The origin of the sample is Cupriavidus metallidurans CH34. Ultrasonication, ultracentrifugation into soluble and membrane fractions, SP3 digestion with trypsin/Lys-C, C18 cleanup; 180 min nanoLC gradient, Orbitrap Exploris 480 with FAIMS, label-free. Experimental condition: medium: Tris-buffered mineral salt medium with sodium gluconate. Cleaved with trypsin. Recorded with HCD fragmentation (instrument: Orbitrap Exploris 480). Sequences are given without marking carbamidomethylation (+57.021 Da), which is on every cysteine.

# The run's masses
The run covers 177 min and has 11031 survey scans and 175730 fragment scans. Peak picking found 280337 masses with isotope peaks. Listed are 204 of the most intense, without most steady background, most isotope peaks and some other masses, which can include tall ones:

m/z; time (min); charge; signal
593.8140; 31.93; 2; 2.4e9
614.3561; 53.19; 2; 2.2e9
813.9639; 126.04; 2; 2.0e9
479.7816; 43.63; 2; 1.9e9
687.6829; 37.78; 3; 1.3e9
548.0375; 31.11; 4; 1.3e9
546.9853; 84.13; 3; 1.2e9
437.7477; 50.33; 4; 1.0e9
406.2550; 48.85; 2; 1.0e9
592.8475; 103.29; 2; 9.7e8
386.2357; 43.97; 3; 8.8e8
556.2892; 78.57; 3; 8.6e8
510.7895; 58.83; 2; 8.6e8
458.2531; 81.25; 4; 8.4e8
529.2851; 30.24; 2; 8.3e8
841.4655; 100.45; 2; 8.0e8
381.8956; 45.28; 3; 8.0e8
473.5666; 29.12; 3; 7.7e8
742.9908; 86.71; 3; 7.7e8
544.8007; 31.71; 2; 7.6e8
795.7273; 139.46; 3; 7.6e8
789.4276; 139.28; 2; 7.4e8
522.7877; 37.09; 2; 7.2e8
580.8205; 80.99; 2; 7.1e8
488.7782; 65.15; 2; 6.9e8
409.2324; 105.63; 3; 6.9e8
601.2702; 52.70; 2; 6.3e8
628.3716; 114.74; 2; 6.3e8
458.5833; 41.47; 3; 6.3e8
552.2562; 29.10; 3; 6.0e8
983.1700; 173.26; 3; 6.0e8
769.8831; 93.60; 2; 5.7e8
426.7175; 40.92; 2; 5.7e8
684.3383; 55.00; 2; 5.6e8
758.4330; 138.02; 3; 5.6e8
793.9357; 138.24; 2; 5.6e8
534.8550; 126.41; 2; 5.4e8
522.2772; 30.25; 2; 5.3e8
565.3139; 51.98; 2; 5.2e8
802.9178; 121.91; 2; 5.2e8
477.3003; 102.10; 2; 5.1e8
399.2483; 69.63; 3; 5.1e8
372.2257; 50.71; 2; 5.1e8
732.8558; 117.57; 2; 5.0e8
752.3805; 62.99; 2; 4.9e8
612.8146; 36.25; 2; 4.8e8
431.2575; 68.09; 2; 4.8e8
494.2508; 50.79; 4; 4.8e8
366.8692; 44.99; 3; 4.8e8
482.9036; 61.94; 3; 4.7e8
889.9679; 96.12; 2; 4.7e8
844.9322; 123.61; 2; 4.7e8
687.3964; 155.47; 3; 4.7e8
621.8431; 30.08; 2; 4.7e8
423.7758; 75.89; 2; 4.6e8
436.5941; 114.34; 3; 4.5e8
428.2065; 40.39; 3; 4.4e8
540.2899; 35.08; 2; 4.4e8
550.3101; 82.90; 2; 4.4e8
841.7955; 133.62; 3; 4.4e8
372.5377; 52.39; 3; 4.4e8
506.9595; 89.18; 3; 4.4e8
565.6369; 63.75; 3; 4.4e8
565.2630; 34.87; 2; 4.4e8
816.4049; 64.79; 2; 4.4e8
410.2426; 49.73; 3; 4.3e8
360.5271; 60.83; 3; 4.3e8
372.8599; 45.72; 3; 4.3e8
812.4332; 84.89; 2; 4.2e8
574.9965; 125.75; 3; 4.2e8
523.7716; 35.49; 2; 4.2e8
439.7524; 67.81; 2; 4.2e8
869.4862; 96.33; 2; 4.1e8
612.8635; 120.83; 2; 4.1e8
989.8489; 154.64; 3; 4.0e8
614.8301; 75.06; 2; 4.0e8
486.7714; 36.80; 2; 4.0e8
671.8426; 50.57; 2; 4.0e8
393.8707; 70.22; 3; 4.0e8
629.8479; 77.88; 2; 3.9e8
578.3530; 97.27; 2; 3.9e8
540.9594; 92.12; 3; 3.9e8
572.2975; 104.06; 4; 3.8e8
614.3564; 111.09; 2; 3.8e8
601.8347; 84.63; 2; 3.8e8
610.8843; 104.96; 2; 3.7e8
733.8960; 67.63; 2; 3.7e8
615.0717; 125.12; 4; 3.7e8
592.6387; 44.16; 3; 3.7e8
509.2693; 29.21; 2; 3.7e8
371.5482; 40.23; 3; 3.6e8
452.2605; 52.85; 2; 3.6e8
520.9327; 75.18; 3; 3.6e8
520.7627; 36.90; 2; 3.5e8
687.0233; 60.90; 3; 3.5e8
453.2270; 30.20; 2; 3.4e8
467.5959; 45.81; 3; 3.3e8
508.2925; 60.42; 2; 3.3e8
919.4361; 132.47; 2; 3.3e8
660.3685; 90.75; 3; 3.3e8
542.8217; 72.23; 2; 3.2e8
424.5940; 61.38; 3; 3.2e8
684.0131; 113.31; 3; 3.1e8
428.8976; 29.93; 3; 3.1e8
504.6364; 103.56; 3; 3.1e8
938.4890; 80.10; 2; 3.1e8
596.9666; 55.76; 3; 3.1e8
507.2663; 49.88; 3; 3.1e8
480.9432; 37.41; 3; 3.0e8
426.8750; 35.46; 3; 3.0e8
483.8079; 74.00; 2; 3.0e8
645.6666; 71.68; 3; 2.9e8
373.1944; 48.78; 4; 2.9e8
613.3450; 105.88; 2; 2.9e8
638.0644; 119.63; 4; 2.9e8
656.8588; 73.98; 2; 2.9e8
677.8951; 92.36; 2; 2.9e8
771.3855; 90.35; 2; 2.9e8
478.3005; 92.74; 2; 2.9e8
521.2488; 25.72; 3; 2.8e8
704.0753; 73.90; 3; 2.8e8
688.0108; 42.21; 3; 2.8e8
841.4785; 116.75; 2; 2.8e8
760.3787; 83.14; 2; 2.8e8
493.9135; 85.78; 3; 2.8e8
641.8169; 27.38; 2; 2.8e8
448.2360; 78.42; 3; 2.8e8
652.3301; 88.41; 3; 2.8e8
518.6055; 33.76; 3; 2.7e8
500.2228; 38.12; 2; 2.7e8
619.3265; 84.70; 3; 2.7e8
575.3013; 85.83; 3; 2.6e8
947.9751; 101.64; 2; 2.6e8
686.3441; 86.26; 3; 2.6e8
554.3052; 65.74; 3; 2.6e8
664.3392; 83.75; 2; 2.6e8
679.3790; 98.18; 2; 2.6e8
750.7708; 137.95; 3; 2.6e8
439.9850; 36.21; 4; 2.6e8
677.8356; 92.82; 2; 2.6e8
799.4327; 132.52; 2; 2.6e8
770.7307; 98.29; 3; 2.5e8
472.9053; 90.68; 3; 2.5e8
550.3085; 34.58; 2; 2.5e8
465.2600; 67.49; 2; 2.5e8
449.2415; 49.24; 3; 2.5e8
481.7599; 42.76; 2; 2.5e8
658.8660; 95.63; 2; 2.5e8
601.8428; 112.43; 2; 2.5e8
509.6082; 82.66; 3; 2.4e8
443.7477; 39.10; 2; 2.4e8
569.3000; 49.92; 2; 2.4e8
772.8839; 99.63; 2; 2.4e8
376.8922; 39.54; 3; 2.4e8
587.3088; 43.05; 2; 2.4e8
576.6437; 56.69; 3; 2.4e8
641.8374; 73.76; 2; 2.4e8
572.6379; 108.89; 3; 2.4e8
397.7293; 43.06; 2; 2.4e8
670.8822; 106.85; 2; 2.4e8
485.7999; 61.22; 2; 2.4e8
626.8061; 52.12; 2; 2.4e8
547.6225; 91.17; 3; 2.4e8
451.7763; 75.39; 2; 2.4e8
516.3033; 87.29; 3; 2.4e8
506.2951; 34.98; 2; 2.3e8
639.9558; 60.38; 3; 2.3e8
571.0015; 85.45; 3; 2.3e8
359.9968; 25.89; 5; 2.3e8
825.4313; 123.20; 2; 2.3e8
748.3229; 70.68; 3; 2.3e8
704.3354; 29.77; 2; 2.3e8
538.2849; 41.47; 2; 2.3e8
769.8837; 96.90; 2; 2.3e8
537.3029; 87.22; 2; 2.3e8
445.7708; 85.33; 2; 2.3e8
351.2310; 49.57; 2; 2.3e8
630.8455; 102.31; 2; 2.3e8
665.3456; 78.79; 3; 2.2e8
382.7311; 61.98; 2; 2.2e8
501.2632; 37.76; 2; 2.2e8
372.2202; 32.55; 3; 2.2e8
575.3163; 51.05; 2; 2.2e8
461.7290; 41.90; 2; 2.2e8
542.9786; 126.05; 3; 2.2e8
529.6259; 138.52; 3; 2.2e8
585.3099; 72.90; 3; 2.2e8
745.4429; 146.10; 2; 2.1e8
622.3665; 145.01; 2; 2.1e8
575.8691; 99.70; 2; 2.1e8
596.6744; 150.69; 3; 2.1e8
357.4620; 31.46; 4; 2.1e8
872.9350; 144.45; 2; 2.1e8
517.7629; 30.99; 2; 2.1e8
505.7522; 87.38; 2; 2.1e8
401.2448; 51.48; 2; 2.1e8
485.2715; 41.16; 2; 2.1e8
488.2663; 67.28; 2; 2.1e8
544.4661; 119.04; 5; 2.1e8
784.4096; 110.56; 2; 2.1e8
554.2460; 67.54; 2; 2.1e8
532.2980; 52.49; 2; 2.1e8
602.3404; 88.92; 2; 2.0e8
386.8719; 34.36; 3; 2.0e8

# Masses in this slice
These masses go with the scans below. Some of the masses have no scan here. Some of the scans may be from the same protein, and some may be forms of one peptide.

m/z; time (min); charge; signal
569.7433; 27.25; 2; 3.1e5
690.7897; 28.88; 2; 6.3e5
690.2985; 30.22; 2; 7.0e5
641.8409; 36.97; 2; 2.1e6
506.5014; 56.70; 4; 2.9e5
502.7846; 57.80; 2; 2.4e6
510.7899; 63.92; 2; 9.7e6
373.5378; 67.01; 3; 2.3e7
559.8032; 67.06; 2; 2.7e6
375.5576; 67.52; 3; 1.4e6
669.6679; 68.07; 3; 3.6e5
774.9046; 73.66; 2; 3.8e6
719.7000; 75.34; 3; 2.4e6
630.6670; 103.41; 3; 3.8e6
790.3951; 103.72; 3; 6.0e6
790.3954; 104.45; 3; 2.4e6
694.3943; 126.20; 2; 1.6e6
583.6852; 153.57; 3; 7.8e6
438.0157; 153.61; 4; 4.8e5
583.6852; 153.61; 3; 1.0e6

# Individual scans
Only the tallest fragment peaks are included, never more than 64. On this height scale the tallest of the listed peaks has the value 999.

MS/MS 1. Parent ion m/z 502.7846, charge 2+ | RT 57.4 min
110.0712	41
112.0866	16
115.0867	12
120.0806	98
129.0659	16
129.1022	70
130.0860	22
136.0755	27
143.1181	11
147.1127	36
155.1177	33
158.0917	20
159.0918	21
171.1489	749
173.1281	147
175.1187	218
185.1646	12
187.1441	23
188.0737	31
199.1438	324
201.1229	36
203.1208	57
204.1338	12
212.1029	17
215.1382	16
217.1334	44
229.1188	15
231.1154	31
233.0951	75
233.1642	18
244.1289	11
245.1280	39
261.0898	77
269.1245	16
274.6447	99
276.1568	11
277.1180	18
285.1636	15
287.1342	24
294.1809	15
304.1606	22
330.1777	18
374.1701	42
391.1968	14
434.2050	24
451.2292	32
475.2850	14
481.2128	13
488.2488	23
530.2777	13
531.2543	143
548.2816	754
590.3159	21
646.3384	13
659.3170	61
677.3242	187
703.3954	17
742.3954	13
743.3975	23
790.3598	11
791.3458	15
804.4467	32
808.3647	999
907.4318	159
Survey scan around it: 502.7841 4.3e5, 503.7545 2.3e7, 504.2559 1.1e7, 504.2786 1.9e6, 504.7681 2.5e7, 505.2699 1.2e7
Annotation: 129.1022 [y1-H2O]; 130.0860 [y1-NH3]; 147.1127 [y1]; 173.1281 [a2]; 201.1229 [b2]; 475.2850 [y4]; 530.2777 [b5]; 590.3159 [y5]; 703.3954 [y6]; 804.4467 [y7]
Peptide call: SITLDLQSK [90%]
Protein: L-carnitine dehydratase/bile acid-inducible protein F (Rmet_2948, Q1LJ55)
Looks chimeric with: VVMEPFER (2+), giving 175.1187 [y1]; 199.1438 [b2]; 304.1606 [y2]; 451.2292 [y3]; 548.2816 [y4]; 677.3242 [y5]; 808.3647 [y6]; 907.4318 [y7]

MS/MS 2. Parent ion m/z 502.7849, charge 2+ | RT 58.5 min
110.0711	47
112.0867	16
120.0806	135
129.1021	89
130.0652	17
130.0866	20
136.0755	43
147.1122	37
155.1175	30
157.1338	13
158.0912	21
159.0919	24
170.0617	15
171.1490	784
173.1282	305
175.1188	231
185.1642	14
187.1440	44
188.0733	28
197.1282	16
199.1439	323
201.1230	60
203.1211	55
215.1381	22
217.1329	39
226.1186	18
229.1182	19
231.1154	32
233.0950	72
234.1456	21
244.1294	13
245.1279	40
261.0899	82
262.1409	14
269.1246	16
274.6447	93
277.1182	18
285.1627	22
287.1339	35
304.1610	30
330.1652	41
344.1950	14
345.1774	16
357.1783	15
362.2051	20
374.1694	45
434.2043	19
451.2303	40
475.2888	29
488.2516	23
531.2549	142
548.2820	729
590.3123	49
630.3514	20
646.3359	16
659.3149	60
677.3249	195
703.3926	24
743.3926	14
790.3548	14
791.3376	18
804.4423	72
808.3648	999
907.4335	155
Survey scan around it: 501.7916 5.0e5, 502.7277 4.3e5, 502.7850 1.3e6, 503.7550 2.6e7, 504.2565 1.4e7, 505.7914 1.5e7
Same precursor as scan 1. Shared peaks include scan 1's b2, y1, y4, y5, y6 and y7.
Annotation: 129.1021 [y1-H2O]; 130.0866 [y1-NH3]; 147.1122 [y1]; 173.1282 [a2]; 201.1230 [b2]; 234.1456 [y2]; 344.1950 [y3-H2O]; 345.1774 [y3-NH3]; 362.2051 [y3]; 475.2888 [y4]; 590.3123 [y5]; 703.3926 [y6]; 804.4423 [y7]
Peptide call: SITLDLQSK [90%]
Protein: L-carnitine dehydratase/bile acid-inducible protein F (Rmet_2948, Q1LJ55)
Looks chimeric with: VVMEPFER (2+), giving 175.1188 [y1]; 199.1439 [b2]; 304.1610 [y2]; 451.2303 [y3]; 548.2820 [y4]; 677.3249 [y5]; 808.3648 [y6]; 907.4335 [y7]

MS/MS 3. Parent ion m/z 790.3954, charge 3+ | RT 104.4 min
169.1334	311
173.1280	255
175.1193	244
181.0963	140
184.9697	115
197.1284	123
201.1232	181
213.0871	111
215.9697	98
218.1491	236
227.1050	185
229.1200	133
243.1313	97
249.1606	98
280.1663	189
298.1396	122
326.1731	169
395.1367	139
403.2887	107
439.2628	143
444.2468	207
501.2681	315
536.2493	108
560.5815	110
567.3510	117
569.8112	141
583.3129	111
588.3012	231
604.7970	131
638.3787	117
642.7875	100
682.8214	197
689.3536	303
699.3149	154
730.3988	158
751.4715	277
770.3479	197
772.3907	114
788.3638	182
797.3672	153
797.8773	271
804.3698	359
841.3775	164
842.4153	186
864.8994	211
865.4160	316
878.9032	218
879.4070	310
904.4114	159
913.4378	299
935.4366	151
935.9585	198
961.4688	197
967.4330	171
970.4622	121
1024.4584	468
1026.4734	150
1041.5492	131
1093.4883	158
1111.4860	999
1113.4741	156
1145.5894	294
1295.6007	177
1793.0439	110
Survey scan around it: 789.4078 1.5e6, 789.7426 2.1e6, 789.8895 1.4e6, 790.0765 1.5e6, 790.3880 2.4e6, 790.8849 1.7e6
Annotation: 197.1284 [b4-NH3 2+]; 201.1232 [y2-NH3]; 218.1491 [y2]; 298.1396 [PEA internal]; 395.1367 [YCA internal]; 444.2468 [y4]; 501.2681 [y5]; 588.3012 [y6]; 638.3787 [b6]; 689.3536 [y7]; 751.4715 [b7]; 804.3698 [y8]; 967.4330 [y9]; 1024.4584 [y10]; 1093.4883 [y11-H2O]; 1111.4860 [y11]; 1145.5894 [b10]; 1295.6007 [y13]
Peptide call: AIKPDLIYCAISGYDTSGPEAK [99%]
Protein: L-carnitine dehydratase/bile acid-inducible protein F (Rmet_2948, Q1LJ55)

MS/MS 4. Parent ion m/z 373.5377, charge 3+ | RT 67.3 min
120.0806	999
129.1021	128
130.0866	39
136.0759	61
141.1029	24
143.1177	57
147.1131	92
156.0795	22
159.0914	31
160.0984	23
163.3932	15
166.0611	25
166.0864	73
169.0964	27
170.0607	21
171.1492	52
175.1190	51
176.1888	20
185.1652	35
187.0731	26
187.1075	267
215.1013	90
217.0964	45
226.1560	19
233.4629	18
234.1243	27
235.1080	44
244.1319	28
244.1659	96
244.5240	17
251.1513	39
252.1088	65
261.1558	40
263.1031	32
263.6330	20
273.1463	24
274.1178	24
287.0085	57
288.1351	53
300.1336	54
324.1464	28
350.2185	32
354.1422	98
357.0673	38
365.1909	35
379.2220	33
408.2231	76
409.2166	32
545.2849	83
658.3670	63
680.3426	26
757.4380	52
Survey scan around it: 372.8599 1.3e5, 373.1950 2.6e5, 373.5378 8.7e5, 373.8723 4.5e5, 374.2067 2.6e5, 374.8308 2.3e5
Annotation: 120.0806 [immonium F]; 129.1021 [y1-H2O]; 130.0866 [y1-NH3]; 147.1131 [y1]; 187.1075 [DV-CO internal]; 215.1013 [DV internal]; 235.1080 [a2]; 251.1513 [IH internal]; 252.1088 [HN internal]; 263.1031 [b2]; 273.1463 [y4 2+]; 350.2185 [VIH internal]; 365.1909 [IHN internal]; 379.2220 [y6 2+]; 408.2231 [y3]; 545.2849 [y4]; 658.3670 [y5]; 757.4380 [y6]
Peptide call: FDVVIHNFK [98%]
Protein: L-carnitine dehydratase/bile acid-inducible protein F (Rmet_2948, Q1LJ55)

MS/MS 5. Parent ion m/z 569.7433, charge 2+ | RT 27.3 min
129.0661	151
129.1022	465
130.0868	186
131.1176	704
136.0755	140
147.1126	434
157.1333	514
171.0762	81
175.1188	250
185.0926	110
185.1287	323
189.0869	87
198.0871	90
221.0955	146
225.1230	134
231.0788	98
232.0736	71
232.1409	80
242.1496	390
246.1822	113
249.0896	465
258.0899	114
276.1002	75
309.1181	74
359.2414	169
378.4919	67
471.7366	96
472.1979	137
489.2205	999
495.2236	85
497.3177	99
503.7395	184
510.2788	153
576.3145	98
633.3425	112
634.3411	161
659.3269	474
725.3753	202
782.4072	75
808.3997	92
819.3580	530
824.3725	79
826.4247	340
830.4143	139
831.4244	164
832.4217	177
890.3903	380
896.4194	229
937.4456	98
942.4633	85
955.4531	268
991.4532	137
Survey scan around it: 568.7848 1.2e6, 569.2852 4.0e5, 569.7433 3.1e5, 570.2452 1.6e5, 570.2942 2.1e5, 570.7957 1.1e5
Annotation: 175.1188 [y1]; 185.0926 [b2-CH4SO]; 221.0955 [a2]; 231.0788 [b2-H2O]; 232.1409 [y2]; 249.0896 [b2]; 472.1979 [y4-NH3]; 489.2205 [y4]; 659.3269 [y6]; 819.3580 [y7]; 890.3903 [y8]; 991.4532 [y9]
Peptide call: M(+15.99)TACGIPCGR [99%]
Protein: L-carnitine dehydratase/bile acid-inducible protein F (Rmet_2948, Q1LJ55)

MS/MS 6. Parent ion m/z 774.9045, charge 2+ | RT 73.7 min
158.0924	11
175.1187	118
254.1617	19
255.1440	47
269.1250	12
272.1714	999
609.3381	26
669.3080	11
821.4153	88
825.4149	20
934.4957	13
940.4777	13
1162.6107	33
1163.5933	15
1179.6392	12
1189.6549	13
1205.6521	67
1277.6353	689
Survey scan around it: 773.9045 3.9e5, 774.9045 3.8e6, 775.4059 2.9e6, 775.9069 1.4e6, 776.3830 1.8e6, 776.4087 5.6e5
Annotation: 158.0924 [y1-NH3]; 175.1187 [y1]; 254.1617 [y2-H2O]; 255.1440 [y2-NH3]; 272.1714 [y2]; 609.3381 [b5]; 669.3080 [PDIVED internal]; 821.4153 [b7]; 825.4149 [y7-H2O]; 934.4957 [b8]; 940.4777 [y8]; 1162.6107 [b10]; 1277.6353 [b11]
Peptide call: (-17.03)-QVIERPDIVEDPR [99%]
Protein: L-carnitine dehydratase/bile acid-inducible protein F (Rmet_2948, Q1LJ55)

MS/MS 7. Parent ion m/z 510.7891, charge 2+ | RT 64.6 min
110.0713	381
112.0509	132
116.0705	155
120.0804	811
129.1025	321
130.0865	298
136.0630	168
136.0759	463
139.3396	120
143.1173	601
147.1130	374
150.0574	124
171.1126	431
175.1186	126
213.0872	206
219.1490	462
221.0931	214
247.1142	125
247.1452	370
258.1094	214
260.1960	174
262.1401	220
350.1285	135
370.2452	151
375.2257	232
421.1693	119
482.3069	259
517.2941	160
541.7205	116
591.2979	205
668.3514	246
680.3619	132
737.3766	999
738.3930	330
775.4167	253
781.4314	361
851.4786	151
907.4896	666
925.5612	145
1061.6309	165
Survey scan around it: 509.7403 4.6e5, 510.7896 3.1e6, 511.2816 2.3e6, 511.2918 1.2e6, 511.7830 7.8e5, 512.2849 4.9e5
Annotation: 129.1025 [y1-H2O]; 130.0865 [y1-NH3]; 136.0759 [immonium Y]; 143.1173 [a2]; 147.1130 [y1]; 171.1126 [b2]; 260.1960 [y2]; 370.2452 [y3-H2O]; 421.1693 [YEQ internal]; 517.2941 [y4]; 680.3619 [y5]; 737.3766 [y6]; 907.4896 [y8]
Peptide call: LGLGYEQLK [99%]
Protein: L-carnitine dehydratase/bile acid-inducible protein F (Rmet_2948, Q1LJ55)

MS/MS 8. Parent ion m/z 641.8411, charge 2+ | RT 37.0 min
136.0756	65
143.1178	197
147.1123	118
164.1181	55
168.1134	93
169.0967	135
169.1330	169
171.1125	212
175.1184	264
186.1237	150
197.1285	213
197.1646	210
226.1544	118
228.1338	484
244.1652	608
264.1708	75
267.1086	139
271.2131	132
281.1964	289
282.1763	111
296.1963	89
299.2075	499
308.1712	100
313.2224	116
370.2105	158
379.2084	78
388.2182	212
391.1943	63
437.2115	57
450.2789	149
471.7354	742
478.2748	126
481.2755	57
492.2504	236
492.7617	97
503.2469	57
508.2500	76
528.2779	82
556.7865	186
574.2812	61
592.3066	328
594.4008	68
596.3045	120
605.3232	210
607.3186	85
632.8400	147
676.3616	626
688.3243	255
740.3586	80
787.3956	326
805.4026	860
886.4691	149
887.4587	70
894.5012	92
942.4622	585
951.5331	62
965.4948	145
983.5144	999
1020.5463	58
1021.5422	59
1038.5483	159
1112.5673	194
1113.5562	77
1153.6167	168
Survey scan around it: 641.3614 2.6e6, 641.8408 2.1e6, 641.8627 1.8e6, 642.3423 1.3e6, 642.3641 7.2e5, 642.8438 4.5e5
Annotation: 143.1178 [a2]; 171.1125 [b2]; 175.1184 [y1]; 228.1338 [b3]; 267.1086 [HE internal]; 308.1712 [GLH internal]; 379.2084 [AGLH internal]; 391.1943 [y3]; 437.2115 [GLHE internal]; 450.2789 [a5]; 471.7354 [y8 2+]; 478.2748 [b5]; 528.2779 [y9 2+]; 556.7865 [y10 2+]; 592.3066 [y11 2+]; 605.3232 [y5]; 607.3186 [b6]; 632.8400 [precursor-H2O 2+]; 676.3616 [y6]; 787.3956 [y7-H2O]; 805.4026 [y7]; 942.4622 [y8]; 1112.5673 [y10]
Peptide call: VAGLHEALTSER [99%]
Protein: L-carnitine dehydratase/bile acid-inducible protein F (Rmet_2948, Q1LJ55)
Looks chimeric with: KGLPVVNADGSPK (2+), giving 147.1123 [y1]; 186.1237 [b2]; 244.1652 [y2]; 299.2075 [b3]; 388.2182 [y4]; 503.2469 [y5]; 574.2812 [y6]; 594.4008 [b6]; 688.3243 [y7]; 894.5012 [b9]; 983.5144 [y10]; 1153.6167 [y12]

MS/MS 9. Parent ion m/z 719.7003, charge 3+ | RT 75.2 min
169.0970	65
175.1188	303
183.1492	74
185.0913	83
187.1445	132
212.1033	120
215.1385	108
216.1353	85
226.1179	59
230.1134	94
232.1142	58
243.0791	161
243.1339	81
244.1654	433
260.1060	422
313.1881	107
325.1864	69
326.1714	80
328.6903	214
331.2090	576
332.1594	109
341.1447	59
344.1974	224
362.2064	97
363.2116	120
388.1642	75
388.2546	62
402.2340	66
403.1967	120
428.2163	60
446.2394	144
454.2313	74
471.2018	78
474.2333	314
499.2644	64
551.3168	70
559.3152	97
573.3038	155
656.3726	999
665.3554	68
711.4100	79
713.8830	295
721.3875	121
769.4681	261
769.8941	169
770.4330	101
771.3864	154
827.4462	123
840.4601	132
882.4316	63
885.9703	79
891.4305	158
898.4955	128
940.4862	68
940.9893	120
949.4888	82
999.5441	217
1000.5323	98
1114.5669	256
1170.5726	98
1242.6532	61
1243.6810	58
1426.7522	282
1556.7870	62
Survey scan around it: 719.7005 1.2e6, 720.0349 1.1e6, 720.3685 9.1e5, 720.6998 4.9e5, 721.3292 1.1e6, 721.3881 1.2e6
Annotation: 175.1188 [y1]; 185.0913 [PS internal]; 187.1445 [TI-CO internal]; 212.1033 [QT-H2O internal]; 215.1385 [TI internal]; 216.1353 [SK internal]; 230.1134 [QT internal]; 232.1142 [a2]; 243.0791 [b2-NH3]; 243.1339 [IE internal]; 260.1060 [b2]; 313.1881 [PSK internal]; 326.1714 [PLD internal]; 328.6903 [y6 2+]; 331.2090 [y3]; 388.1642 [b3]; 428.2163 [PSKD internal]; 446.2394 [y4]; 471.2018 [b4-H2O]; 559.3152 [y5]; 656.3726 [y6]; 665.3554 [y12 2+]; 713.8830 [y13 2+]; 769.4681 [y7]; 769.8941 [y14-NH3 2+]; 898.4955 [y8]; 940.4862 [y17-H2O 2+]; 940.9893 [y17-NH3 2+]; 949.4888 [y17 2+]; 999.5441 [y9]; 1114.5669 [y10]; 1242.6532 [y11]; 1426.7522 [y13]
Peptide call: MQQTIEPSKDTELPLDGVR [99%]
Protein: L-carnitine dehydratase/bile acid-inducible protein F (Rmet_2948, Q1LJ55)
Looks chimeric with: LRNDVLESQDVGDM(+15.99)VANLR (3+), giving 499.2644 [b4]; 711.4100 [b6]; 840.4601 [b7]; 891.4305 [y8]; 1170.5726 [b10]

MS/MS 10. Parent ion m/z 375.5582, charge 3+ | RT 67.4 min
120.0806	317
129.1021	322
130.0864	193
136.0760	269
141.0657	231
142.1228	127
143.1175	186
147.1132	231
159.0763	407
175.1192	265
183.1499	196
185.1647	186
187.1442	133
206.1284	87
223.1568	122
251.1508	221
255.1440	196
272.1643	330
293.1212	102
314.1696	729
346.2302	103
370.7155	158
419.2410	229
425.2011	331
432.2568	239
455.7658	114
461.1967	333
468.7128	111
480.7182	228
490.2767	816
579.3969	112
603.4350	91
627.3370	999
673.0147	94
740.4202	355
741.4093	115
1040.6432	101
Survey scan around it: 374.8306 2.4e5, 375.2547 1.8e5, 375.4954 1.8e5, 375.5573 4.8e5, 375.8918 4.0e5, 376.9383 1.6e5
Annotation: 120.0806 [immonium F]; 141.0657 [TG-H2O internal]; 159.0763 [TG internal]; 175.1192 [y1]; 187.1442 [a2]; 223.1568 [IH-CO internal]; 251.1508 [IH internal]; 255.1440 [y2-NH3]; 272.1643 [b3]; 314.1696 [y5 2+]; 370.7155 [y6 2+]; 419.2410 [y3]; 455.7658 [y8 2+]; 490.2767 [y4]; 627.3370 [y5]; 740.4202 [y6]
Peptide call: ITGLIHAFPR [99%]
Protein: L-carnitine dehydratase/bile acid-inducible protein F (Rmet_2948, Q1LJ55)

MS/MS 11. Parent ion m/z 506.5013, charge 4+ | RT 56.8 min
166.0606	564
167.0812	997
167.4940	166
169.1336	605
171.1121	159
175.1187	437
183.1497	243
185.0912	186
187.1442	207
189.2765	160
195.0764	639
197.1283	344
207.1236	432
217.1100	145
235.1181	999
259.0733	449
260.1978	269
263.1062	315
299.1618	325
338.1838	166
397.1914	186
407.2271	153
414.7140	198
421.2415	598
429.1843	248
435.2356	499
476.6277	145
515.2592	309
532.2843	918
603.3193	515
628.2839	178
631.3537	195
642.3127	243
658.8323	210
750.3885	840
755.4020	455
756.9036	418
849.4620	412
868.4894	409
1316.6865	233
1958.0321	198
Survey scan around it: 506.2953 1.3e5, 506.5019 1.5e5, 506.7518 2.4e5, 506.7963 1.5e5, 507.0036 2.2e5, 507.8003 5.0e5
Annotation: 175.1187 [y1]; 259.0733 [b2-H2O]; 338.1838 [y2]; 435.2356 [y3]; 515.2592 [y4-NH3]; 532.2843 [y4]; 603.3193 [y5]; 658.8323 [y12 2+]; 750.3885 [y6]; 756.9036 [y14 2+]; 849.4620 [y7]; 1316.6865 [y12]
Peptide call: EM(+15.99)PHPVAGTTHVFAPPYR [99%]
Protein: L-carnitine dehydratase/bile acid-inducible protein F (Rmet_2948, Q1LJ55)

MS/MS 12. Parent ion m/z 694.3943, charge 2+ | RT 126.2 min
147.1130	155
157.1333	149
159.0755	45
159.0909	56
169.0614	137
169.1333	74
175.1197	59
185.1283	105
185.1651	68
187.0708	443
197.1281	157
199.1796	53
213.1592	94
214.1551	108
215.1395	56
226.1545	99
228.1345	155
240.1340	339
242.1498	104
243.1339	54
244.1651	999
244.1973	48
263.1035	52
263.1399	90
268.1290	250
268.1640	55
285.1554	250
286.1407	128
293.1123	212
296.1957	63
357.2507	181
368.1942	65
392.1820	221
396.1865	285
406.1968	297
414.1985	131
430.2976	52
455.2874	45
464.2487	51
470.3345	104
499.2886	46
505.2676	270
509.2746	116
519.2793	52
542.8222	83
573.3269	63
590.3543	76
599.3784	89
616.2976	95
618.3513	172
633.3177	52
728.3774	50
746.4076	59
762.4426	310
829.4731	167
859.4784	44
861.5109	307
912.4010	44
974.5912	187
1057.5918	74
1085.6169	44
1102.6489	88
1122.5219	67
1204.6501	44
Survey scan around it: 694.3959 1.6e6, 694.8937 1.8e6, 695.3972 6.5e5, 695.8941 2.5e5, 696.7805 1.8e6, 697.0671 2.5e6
Annotation: 147.1130 [y1]; 159.0755 [a2]; 169.0614 [b2-H2O]; 185.1651 [IV-CO internal]; 187.0708 [b2]; 213.1592 [IV internal]; 214.1551 [QI-CO internal]; 215.1395 [EL-CO internal]; 226.1545 [y2-H2O]; 228.1345 [VQ internal]; 242.1498 [QI internal]; 243.1339 [EL internal]; 244.1651 [y2]; 263.1399 [VY internal]; 268.1290 [b3-H2O]; 285.1554 [GVQ internal]; 286.1407 [b3]; 293.1123 [YE internal]; 357.2507 [y3]; 392.1820 [VYE internal]; 396.1865 [b4-H2O]; 406.1968 [YEL internal]; 414.1985 [b4]; 470.3345 [y4]; 505.2676 [IVYE internal]; 509.2746 [b5-H2O]; 519.2793 [YELL internal]; 542.8222 [y9-H2O 2+]; 599.3784 [y5]; 762.4426 [y6]; 861.5109 [y7]; 974.5912 [y8]; 1085.6169 [y9-NH3]; 1102.6489 [y9]
Peptide call: EGVQIVYELLPK [99%]
Protein: L-carnitine dehydratase/bile acid-inducible protein F (Rmet_2948, Q1LJ55)

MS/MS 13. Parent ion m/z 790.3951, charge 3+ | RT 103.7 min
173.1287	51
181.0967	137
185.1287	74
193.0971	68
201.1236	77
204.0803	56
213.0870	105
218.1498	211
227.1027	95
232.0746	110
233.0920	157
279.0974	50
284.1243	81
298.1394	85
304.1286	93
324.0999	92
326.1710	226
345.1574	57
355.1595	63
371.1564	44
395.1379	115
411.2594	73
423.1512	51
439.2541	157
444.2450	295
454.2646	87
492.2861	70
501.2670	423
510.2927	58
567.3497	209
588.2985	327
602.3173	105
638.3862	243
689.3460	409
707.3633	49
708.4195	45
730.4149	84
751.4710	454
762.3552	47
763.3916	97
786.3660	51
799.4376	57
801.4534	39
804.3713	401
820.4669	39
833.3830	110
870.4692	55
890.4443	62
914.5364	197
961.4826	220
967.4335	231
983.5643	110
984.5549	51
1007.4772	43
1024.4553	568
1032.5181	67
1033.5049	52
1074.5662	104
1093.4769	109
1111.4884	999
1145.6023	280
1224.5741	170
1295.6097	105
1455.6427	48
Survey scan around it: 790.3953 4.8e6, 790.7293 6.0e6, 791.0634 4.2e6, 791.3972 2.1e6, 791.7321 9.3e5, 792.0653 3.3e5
Same precursor as scan 3. The peaks in common include that scan's y5, y6, y7, y8, y9, y10, y11 and y13.
Annotation: 185.1287 [b2]; 201.1236 [y2-NH3]; 204.0803 [CA-CO internal]; 213.0870 [PD internal]; 218.1498 [y2]; 227.1027 [PE internal]; 232.0746 [CA internal]; 279.0974 [YD internal]; 284.1243 [GPE internal]; 298.1394 [PEA internal]; 324.0999 [YC internal]; 326.1710 [PDL internal]; 345.1574 [CAI internal]; 355.1595 [GPEA internal]; 371.1564 [SGPE internal]; 395.1379 [YCA internal]; 423.1512 [SGYD internal]; 439.2541 [PDLI internal]; 444.2450 [y4]; 454.2646 [IKPD internal]; 501.2670 [y5]; 588.2985 [y6]; 602.3173 [PDLIY internal]; 638.3862 [b6]; 689.3460 [y7]; 751.4710 [b7]; 786.3660 [y8-H2O]; 804.3713 [y8]; 914.5364 [b8]; 967.4335 [y9]; 1024.4553 [y10]; 1074.5662 [b9]; 1093.4769 [y11-H2O]; 1111.4884 [y11]; 1145.6023 [b10]; 1224.5741 [y12]; 1295.6097 [y13]; 1455.6427 [y14]
Peptide call: AIKPDLIYCAISGYDTSGPEAK [99%]
Protein: L-carnitine dehydratase/bile acid-inducible protein F (Rmet_2948, Q1LJ55)

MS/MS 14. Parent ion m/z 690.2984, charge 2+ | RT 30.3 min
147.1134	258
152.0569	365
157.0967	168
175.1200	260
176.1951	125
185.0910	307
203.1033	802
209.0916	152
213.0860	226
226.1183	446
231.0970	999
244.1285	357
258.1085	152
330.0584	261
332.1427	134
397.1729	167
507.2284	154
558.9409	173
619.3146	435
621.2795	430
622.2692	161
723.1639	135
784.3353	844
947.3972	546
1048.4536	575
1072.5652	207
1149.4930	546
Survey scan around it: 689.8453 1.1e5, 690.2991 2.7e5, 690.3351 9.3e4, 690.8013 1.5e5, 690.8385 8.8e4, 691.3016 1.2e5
Annotation: 175.1200 [y1]; 203.1033 [a2]; 213.0860 [b2-H2O]; 231.0970 [b2]; 332.1427 [b3]; 507.2284 [y4]; 621.2795 [y5]; 784.3353 [y6]; 947.3972 [y7]; 1048.4536 [y8]; 1149.4930 [y9]
Peptide call: TETTYYNSMNR [99%]
Protein: L-carnitine dehydratase/bile acid-inducible protein F (Rmet_2948, Q1LJ55)

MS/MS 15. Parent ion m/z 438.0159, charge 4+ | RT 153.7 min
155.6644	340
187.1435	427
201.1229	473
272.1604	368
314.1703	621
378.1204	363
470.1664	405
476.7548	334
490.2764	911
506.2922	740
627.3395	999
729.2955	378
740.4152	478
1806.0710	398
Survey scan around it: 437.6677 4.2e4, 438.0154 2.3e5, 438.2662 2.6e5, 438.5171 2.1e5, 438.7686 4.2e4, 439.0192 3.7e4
Against scan 10, the neutral mass is about 624.38 Da heavier. Shared peaks include scan 10's y4, y5, y5 2+ and y6.
Annotation: 201.1229 [b2]; 272.1604 [ITG internal]; 314.1703 [y5 2+]; 490.2764 [y4]; 506.2922 [y9 2+]; 627.3395 [y5]; 740.4152 [y6]
Peptide call: VTLTPLITGLIHAFPR [90%]
Protein: L-carnitine dehydratase/bile acid-inducible protein F (Rmet_2948, Q1LJ55)

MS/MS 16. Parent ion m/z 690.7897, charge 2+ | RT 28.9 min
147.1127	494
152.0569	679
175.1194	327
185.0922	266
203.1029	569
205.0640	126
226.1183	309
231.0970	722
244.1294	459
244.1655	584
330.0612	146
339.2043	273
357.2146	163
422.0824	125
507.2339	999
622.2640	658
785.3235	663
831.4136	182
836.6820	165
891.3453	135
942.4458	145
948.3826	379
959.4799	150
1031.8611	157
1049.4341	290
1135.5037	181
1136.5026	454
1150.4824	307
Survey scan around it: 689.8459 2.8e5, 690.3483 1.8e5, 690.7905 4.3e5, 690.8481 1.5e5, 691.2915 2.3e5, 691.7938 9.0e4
Against scan 14, this peptide measures about 0.98 Da heavier. Recurring here: that scan's b2, y1 and y4. Shifted by that mass: that scan's y5 to 622.2640, y6 to 785.3235, y7 to 948.3826, y8 to 1049.4341, y9 to 1150.4824.
Annotation: 175.1194 [y1]; 203.1029 [a2]; 231.0970 [b2]; 507.2339 [y4]; 622.2640 [y5]; 785.3235 [y6]; 948.3826 [y7]; 1049.4341 [y8]; 1150.4824 [y9]
Peptide call: TETTYYN(+0.98)SMNR [95%]
Protein: L-carnitine dehydratase/bile acid-inducible protein F (Rmet_2948, Q1LJ55)

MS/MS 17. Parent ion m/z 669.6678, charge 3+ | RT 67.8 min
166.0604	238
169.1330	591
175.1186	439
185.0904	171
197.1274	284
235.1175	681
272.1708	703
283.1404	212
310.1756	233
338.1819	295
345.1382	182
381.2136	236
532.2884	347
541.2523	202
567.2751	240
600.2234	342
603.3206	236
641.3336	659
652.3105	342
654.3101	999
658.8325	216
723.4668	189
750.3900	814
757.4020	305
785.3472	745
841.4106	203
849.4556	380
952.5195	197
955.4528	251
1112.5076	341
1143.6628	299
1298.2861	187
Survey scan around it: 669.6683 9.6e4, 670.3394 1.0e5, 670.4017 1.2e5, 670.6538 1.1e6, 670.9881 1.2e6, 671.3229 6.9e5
Relative to scan 11, this peptide measures about 15.99 Da lighter. Recurring here: scan 11's y1, y2, y4, y5, y6, y7 and y12 2+.
Annotation: 175.1186 [y1]; 338.1819 [y2]; 532.2884 [y4]; 603.3206 [y5]; 658.8325 [y12 2+]; 750.3900 [y6]; 849.4556 [y7]
Peptide call: EMPHPVAGTTHVFAPPYR [90%]
Protein: L-carnitine dehydratase/bile acid-inducible protein F (Rmet_2948, Q1LJ55)

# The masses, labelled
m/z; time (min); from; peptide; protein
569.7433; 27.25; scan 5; M(+15.99)TACGIPCGR; L-carnitine dehydratase/bile acid-inducible protein F (Q1LJ55)
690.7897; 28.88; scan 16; TETTYYN(+0.98)SMNR; L-carnitine dehydratase/bile acid-inducible protein F (Q1LJ55)
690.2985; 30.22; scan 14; TETTYYNSMNR; L-carnitine dehydratase/bile acid-inducible protein F (Q1LJ55)
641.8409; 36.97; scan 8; VAGLHEALTSER; L-carnitine dehydratase/bile acid-inducible protein F (Q1LJ55)
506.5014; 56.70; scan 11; EM(+15.99)PHPVAGTTHVFAPPYR; L-carnitine dehydratase/bile acid-inducible protein F (Q1LJ55)
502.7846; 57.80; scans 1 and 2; SITLDLQSK; L-carnitine dehydratase/bile acid-inducible protein F (Q1LJ55)
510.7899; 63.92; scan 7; LGLGYEQLK; L-carnitine dehydratase/bile acid-inducible protein F (Q1LJ55)
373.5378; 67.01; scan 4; FDVVIHNFK; L-carnitine dehydratase/bile acid-inducible protein F (Q1LJ55)
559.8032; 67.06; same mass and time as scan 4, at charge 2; FDVVIHNFK; L-carnitine dehydratase/bile acid-inducible protein F (Q1LJ55)
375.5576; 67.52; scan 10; ITGLIHAFPR; L-carnitine dehydratase/bile acid-inducible protein F (Q1LJ55)
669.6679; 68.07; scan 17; EMPHPVAGTTHVFAPPYR; L-carnitine dehydratase/bile acid-inducible protein F (Q1LJ55)
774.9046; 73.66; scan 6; (-17.03)-QVIERPDIVEDPR; L-carnitine dehydratase/bile acid-inducible protein F (Q1LJ55)
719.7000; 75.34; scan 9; MQQTIEPSKDTELPLDGVR; L-carnitine dehydratase/bile acid-inducible protein F (Q1LJ55)
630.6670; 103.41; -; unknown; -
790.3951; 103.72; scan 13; AIKPDLIYCAISGYDTSGPEAK; L-carnitine dehydratase/bile acid-inducible protein F (Q1LJ55)
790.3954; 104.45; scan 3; AIKPDLIYCAISGYDTSGPEAK; L-carnitine dehydratase/bile acid-inducible protein F (Q1LJ55)
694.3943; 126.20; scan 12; EGVQIVYELLPK; L-carnitine dehydratase/bile acid-inducible protein F (Q1LJ55)
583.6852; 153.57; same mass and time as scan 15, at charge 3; VTLTPLITGLIHAFPR; L-carnitine dehydratase/bile acid-inducible protein F (Q1LJ55)
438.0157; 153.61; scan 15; VTLTPLITGLIHAFPR; L-carnitine dehydratase/bile acid-inducible protein F (Q1LJ55)
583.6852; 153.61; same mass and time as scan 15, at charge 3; VTLTPLITGLIHAFPR; L-carnitine dehydratase/bile acid-inducible protein F (Q1LJ55)

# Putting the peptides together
- Scans 1, 2, 3, 4, 5, 6, 7, 8, 9, 10, 11, 12, 13, 14, 15, 16 and 17: 13 peptides of L-carnitine dehydratase/bile acid-inducible protein F (Rmet_2948, Q1LJ55). These scans cover residues 1-19, 65-75, 79-108, 115-145, 271-283, 295-310, 317-338 and 347-364 of its 416 residues.